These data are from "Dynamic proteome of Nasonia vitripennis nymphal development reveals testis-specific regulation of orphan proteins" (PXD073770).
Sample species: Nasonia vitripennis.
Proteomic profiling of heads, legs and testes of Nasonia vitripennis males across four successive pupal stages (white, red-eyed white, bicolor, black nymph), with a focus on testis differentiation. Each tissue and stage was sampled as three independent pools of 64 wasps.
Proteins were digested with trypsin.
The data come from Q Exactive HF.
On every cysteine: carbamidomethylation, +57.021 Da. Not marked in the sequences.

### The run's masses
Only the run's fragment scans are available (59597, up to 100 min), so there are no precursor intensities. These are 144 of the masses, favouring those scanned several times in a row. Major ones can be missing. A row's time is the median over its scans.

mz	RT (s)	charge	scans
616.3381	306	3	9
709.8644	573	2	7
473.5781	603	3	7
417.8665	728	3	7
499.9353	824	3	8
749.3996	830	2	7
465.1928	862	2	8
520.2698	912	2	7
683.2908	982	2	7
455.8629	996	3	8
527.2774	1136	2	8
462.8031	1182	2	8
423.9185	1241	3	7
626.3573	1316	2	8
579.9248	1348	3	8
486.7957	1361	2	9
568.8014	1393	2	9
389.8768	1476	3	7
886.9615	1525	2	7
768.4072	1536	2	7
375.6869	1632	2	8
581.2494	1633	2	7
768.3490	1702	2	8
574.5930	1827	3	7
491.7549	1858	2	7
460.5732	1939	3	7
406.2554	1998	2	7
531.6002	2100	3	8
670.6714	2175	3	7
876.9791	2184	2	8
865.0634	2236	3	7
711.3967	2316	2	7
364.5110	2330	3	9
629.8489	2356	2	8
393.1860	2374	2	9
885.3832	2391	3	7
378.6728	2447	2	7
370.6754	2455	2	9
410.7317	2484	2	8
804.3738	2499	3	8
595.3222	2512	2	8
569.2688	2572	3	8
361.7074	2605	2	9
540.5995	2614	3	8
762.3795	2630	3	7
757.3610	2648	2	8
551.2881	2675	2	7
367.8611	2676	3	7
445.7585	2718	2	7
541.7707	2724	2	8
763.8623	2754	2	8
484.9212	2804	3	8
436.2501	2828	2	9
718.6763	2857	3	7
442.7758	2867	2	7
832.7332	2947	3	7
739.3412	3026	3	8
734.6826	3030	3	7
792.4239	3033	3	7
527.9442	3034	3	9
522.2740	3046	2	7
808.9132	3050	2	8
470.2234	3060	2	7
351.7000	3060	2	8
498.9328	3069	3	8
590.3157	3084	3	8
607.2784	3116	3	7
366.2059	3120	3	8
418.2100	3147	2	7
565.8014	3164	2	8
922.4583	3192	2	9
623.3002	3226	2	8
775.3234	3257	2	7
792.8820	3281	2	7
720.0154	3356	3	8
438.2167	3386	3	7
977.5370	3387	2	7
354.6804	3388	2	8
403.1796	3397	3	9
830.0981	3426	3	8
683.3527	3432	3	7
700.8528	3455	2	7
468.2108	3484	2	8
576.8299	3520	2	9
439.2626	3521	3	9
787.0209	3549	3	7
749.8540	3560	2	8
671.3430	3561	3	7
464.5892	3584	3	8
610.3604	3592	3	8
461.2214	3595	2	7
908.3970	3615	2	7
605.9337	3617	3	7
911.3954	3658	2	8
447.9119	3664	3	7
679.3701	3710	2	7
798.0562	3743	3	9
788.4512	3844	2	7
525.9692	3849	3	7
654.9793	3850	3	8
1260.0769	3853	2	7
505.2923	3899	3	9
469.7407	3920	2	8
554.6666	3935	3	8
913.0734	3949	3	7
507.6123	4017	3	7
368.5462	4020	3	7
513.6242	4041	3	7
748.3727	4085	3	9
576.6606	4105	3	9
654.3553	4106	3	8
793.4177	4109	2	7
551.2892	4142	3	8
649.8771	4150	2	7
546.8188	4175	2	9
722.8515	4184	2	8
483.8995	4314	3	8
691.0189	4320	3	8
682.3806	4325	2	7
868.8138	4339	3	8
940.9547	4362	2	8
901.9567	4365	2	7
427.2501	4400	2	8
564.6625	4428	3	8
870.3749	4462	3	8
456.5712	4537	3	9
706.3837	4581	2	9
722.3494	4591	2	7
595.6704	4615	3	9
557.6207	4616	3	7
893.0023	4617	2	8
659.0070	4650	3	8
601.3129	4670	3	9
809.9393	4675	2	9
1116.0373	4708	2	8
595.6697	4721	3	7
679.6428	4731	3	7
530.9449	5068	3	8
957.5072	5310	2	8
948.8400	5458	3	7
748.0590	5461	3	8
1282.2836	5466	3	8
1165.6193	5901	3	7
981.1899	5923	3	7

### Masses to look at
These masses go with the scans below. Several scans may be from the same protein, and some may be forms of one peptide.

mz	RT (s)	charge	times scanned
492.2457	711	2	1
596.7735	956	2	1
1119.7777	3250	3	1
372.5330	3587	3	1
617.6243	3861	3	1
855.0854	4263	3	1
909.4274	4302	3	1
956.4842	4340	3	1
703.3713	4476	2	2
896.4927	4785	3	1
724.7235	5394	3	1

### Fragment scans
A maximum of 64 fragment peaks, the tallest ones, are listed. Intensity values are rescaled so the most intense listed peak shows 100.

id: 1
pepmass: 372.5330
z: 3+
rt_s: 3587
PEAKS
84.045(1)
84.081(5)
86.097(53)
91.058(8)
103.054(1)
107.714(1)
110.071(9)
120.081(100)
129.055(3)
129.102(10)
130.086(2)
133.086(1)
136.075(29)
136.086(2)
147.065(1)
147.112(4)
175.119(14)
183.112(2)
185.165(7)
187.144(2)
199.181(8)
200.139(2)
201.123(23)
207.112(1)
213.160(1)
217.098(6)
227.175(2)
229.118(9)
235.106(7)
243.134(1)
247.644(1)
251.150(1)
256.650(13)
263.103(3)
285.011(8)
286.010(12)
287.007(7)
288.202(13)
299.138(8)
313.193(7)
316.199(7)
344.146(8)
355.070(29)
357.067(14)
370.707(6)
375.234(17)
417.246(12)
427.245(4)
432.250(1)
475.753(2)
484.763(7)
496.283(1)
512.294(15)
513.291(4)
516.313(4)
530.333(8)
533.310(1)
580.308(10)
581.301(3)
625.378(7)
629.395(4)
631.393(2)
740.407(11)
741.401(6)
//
Labelled peaks: Imm-L/I 86.097, Imm-H 110.071, Imm-F 120.081, y1 175.119, internal SI-H2O 183.112, internal SI 201.123, internal DL 229.118, a2 235.106, y4-H2O++ 247.644, internal LH 251.150, y4++ 256.650, b2 263.103, y2 288.202, y5++ 313.193, internal DLD 344.146, y6++ 370.707, y3 375.234, y7++ 427.245, y8-H2O++ 475.753, y8++ 484.763, y4 512.294, y5 625.378, y6 740.407
Best hit: FDLDLHSIR [confident]
From: oligopeptidase A (A0A7M7G3R9)

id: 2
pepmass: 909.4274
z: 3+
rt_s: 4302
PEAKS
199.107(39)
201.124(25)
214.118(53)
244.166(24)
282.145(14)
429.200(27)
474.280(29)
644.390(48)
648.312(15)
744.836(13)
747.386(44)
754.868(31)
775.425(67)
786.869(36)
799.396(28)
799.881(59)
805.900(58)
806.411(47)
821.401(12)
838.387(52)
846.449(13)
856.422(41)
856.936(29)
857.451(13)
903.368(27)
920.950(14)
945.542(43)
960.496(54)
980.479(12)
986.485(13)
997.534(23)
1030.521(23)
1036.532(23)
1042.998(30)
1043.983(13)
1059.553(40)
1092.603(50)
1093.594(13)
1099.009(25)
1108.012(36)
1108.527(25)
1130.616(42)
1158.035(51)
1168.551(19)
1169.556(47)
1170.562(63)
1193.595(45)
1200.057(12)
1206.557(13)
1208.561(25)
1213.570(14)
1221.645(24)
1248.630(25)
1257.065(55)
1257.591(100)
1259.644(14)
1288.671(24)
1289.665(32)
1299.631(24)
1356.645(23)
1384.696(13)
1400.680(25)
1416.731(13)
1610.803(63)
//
Labelled peaks: b2 214.118, internal PTTE 429.200, y4 474.280, y6 644.390, y7 775.425, y14++ 805.900, y22+++ 838.387, y15++ 856.422, y16++ 920.950, y9 945.542, y18++ 1042.998, y10 1092.603, y19-NH3++ 1099.009, y20++ 1158.035, y21-NH3++ 1200.057, y21++ 1208.561, y11 1221.645, y22++ 1257.065, y12 1384.696, y14 1610.803
Best hit: VNPTTEDEETPEYEFGIMGLGNKR [confident]
From: Cold shock domain-containing protein E1 (100123206, A0A7M7QS03)

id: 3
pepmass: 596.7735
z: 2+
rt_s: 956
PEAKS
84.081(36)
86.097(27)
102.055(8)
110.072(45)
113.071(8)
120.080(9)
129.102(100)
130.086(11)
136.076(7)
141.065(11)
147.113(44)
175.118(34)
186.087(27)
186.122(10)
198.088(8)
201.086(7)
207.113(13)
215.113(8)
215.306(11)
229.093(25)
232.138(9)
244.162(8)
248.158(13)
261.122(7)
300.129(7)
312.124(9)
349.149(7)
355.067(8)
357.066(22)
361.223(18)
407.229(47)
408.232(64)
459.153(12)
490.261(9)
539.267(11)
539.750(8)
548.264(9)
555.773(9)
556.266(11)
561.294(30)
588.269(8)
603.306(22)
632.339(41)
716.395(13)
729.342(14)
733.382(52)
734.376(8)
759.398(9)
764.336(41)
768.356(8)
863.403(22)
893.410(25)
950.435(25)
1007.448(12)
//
Labelled peaks: Imm-E 102.055, y1 175.118, b3 186.087, b5 300.129, y3 361.223, y4 490.261, y11++ 539.750, y5 561.294, y6 632.339, y7 733.382, y8 893.410, y9 950.435, y10 1007.448
Best hit: GGAGGCTAAESVR [confident]
From: Cold shock domain-containing protein E1 (100123206, A0A7M7QS03)

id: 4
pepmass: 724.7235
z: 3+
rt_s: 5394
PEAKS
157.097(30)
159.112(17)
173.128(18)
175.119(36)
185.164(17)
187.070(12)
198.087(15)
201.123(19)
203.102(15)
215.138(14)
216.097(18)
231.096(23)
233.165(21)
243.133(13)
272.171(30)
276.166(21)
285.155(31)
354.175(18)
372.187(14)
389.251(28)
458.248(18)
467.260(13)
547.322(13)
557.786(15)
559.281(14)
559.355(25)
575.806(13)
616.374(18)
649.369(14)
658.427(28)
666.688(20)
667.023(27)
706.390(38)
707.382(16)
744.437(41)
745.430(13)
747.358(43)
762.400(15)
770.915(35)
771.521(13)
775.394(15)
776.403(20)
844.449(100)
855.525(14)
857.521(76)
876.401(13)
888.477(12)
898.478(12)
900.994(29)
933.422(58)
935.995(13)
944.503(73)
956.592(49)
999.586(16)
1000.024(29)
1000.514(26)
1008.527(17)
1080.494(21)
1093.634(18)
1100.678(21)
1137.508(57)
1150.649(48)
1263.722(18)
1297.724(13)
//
Labelled peaks: b2 157.097, internal SL-CO 173.128, y1 175.119, internal QS-H2O 198.087, internal SL 201.123, internal LT 215.138, internal QS 216.097, y2 276.166, b3 285.155, b4-H2O 354.175, b4 372.187, y3 389.251, b5-H2O 467.260, y9++ 547.322, y5 616.374, y11++ 649.369, y12++ 706.390, y6 744.437, y13-NH3++ 762.400, y13++ 770.915, y14++ 844.449, y7 857.521, y15++ 900.994, y16-NH3++ 935.995, y16++ 944.503, y8 956.592, y17-NH3++ 1000.024, y17++ 1008.527, y9 1093.634, y10 1150.649, y11 1297.724
Best hit: GVQSLFENFGHVLQQVLTR [confident]
From: oligopeptidase A (A0A7M7G3R9)

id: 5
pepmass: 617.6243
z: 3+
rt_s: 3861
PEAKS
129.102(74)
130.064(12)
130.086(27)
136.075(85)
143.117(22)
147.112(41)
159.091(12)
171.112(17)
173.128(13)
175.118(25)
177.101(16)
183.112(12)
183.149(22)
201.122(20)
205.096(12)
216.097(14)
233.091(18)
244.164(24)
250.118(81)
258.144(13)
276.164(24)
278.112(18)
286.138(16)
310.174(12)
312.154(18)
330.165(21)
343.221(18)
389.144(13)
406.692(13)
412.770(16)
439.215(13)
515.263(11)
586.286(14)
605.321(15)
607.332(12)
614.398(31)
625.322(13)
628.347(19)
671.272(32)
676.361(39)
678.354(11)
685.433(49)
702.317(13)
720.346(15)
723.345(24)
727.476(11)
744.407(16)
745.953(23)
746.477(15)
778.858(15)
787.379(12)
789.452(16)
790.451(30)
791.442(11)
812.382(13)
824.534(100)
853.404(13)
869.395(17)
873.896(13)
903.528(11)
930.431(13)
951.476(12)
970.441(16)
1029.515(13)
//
Labelled peaks: none
Best hit: unassigned

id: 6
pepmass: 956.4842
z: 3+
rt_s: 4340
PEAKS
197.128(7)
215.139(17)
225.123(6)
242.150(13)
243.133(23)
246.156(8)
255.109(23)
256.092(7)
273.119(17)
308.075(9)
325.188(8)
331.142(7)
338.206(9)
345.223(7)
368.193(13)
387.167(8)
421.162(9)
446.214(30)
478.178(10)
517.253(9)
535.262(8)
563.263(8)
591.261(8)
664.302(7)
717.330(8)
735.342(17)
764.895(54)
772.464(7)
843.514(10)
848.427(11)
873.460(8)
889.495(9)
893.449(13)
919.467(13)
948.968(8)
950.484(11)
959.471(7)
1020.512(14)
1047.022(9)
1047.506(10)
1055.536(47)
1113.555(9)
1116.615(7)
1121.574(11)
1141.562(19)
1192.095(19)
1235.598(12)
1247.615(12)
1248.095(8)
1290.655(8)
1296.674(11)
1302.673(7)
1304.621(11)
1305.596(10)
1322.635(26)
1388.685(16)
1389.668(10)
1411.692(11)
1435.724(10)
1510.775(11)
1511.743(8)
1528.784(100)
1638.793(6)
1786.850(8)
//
Labelled peaks: a2 215.139, b2-H2O 225.123, b2 243.133, internal PVQ 325.188, b3-H2O 338.206, y3 345.223, y7 772.464, y8 843.514, y16++ 893.449, y17-NH3++ 948.968, parent-NH3+++ 950.484, y19-NH3++ 1047.022, y19++ 1055.536, y21++ 1141.562, y22++ 1192.095, y23-NH3++ 1247.615, y12 1296.674, y13 1411.692, y14 1510.775, y15 1638.793
Best hit: ELLQTGDPVQFQVDSDNHATNIVAVR via the M+1 peak [fairly confident]
From: Cold shock domain-containing protein E1 (100123206, A0A7M7QS03)

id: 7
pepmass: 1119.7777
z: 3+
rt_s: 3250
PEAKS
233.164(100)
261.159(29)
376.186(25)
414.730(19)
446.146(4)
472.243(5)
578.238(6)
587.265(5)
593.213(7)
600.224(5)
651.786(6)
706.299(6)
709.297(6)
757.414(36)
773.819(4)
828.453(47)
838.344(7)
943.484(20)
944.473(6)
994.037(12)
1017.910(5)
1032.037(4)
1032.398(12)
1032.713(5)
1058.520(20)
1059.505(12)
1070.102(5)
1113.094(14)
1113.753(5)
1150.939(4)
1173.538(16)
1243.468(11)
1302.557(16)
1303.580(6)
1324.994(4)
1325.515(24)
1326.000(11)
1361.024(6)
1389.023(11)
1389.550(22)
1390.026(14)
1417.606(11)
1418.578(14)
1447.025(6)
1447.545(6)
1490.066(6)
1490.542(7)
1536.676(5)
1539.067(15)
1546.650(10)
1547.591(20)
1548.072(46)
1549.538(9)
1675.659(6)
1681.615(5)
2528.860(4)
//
Labelled peaks: none
Best hit: unidentified

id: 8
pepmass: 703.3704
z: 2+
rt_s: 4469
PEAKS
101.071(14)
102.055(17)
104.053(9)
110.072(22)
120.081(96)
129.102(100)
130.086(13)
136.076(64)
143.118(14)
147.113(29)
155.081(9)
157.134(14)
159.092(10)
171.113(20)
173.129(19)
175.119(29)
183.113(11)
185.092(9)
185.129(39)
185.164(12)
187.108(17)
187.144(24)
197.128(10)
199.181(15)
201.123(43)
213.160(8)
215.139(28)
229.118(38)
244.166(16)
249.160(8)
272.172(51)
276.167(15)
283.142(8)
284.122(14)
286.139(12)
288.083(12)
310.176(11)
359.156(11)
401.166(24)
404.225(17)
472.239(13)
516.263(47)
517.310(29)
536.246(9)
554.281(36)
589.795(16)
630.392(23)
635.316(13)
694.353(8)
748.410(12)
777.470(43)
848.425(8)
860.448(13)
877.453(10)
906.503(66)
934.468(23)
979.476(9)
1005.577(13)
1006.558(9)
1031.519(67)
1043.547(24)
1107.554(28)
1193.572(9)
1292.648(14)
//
Labelled peaks: Imm-Q 101.071, Imm-E 102.055, Imm-F 120.081, a2 143.118, b2 171.113, y1 175.119, y2 276.167, b3 286.139, internal GDD 288.083, b4 401.166, y3 404.225, y4 517.310, y5 630.392, y7 906.503, y8 1005.577, y11 1292.648
Best hit: LGDDVEFIIQTR [confident]
From: Cold shock domain-containing protein E1 (100123206, A0A7M7QS03)

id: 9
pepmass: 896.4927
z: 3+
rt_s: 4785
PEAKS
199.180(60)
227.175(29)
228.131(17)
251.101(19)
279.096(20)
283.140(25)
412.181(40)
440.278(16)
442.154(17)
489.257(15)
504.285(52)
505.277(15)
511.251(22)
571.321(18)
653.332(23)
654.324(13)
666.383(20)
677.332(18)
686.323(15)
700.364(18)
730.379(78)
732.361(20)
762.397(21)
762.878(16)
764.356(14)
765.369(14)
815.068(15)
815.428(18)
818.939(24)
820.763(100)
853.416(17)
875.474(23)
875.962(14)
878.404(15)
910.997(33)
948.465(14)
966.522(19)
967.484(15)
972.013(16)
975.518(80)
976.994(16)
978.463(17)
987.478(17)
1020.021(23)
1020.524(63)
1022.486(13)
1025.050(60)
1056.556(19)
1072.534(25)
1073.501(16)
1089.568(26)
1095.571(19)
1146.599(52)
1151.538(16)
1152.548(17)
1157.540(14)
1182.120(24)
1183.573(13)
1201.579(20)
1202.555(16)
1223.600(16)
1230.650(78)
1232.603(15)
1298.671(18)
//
Labelled peaks: none
Best hit: no confident match
Part of the spectrum fits: TTGLEHLTLEQM[Oxidation]LEDNLPEPM[Oxidation]LK/3 at m/z 895.44, with y4 504.285, y6 730.379, b9 966.522, y9 1072.534, b10 1095.571, y10 1201.579

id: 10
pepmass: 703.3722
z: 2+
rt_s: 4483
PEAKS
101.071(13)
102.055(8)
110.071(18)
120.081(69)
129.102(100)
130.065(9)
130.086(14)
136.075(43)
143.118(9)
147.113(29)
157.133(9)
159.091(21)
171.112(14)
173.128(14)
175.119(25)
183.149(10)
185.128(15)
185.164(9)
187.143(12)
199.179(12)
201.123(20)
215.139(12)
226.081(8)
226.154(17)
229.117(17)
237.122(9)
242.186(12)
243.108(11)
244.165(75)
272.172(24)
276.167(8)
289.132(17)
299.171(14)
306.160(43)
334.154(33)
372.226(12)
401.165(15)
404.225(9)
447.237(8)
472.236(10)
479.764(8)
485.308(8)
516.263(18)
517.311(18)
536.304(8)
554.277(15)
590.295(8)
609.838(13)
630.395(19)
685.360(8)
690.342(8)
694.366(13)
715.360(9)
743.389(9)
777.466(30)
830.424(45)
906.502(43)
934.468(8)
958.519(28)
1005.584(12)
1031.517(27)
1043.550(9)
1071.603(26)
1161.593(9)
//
Same precursor as scan 8 and at about the same time. The peaks in common include that scan's b4, y1, y2, y3, y4, y5, y7 and y8.
Labelled peaks: Imm-Q 101.071, Imm-E 102.055, Imm-F 120.081, a2 143.118, b2 171.112, y1 175.119, y2 276.167, b4 401.165, y3 404.225, y4 517.311, y5 630.395, parent-H2O++ 694.366, y6 777.466, y7 906.502, y8 1005.584
Best hit: LGDDVEFIIQTR [confident]
From: Cold shock domain-containing protein E1 (100123206, A0A7M7QS03)

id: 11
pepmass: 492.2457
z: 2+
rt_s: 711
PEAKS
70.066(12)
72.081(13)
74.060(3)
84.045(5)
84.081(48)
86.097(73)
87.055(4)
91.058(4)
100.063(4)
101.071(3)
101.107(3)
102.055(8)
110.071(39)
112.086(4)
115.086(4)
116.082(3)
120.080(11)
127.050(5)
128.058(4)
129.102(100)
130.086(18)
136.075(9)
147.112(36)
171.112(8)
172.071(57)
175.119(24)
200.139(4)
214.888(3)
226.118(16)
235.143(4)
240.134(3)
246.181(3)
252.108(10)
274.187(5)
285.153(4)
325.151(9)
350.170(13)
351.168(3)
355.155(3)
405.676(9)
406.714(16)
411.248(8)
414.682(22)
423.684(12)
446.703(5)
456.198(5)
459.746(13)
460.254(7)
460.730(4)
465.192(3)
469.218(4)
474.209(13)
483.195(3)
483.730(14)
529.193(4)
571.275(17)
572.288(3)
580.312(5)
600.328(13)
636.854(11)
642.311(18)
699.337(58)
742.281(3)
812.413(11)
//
Labelled peaks: Imm-V 72.081, Imm-L/I 86.097, Imm-N 87.055, Imm-H 110.071, Imm-R-NH3 112.086, internal LG 171.112, b2 172.071, y1 175.119, y2 274.187, b3 285.153, b4-NH3 325.151, y6++ 350.170, y7++ 406.714, y3 411.248, parent-NH3++ 483.730, y4 571.275, y5 642.311, y6 699.337, y7 812.413
Best hit: GNLGACHVR [confident]
From: Cold shock domain-containing protein E1 (100123206, A0A7M7QS03)

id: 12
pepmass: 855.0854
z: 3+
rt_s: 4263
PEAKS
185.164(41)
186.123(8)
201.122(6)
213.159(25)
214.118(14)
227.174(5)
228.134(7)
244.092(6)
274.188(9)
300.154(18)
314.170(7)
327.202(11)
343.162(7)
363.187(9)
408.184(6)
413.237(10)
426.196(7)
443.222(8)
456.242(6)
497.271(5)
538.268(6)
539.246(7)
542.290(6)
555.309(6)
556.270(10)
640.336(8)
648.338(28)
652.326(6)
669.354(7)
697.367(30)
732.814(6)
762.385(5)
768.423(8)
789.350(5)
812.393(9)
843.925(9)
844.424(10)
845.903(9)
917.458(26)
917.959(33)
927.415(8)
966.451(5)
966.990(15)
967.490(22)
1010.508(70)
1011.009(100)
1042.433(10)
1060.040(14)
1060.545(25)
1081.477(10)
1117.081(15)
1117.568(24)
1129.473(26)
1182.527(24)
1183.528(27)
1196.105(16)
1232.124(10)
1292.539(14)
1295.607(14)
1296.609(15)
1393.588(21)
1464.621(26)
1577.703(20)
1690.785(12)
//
Labelled peaks: none
Best hit: none found

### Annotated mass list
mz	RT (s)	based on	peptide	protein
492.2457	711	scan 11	GNLGACHVR	Cold shock domain-containing protein E1 (A0A7M7QS03)
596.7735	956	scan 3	GGAGGCTAAESVR	Cold shock domain-containing protein E1 (A0A7M7QS03)
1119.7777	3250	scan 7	unknown	-
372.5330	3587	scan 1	FDLDLHSIR	oligopeptidase A (A0A7M7G3R9)
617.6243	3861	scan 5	unknown	-
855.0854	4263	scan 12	unknown	-
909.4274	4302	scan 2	VNPTTEDEETPEYEFGIMGLGNKR	Cold shock domain-containing protein E1 (A0A7M7QS03)
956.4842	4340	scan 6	ELLQTGDPVQFQVDSDNHATNIVAVR via the M+1 peak	Cold shock domain-containing protein E1 (A0A7M7QS03)
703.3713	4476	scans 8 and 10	LGDDVEFIIQTR	Cold shock domain-containing protein E1 (A0A7M7QS03)
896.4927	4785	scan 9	unknown	-
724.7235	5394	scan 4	GVQSLFENFGHVLQQVLTR	oligopeptidase A (A0A7M7G3R9)

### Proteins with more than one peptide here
- Scans 1 and 4: 2 peptides of oligopeptidase A (A0A7M7G3R9). These scans cover residues 510-528 and 604-612 of its 724 residues.
- Scans 2, 3, 6, 8, 10 and 11: 5 peptides of Cold shock domain-containing protein E1 (100123206, A0A7M7QS03). These scans cover residues 257-265, 314-325, 668-680 and 721-770 of its 893 residues.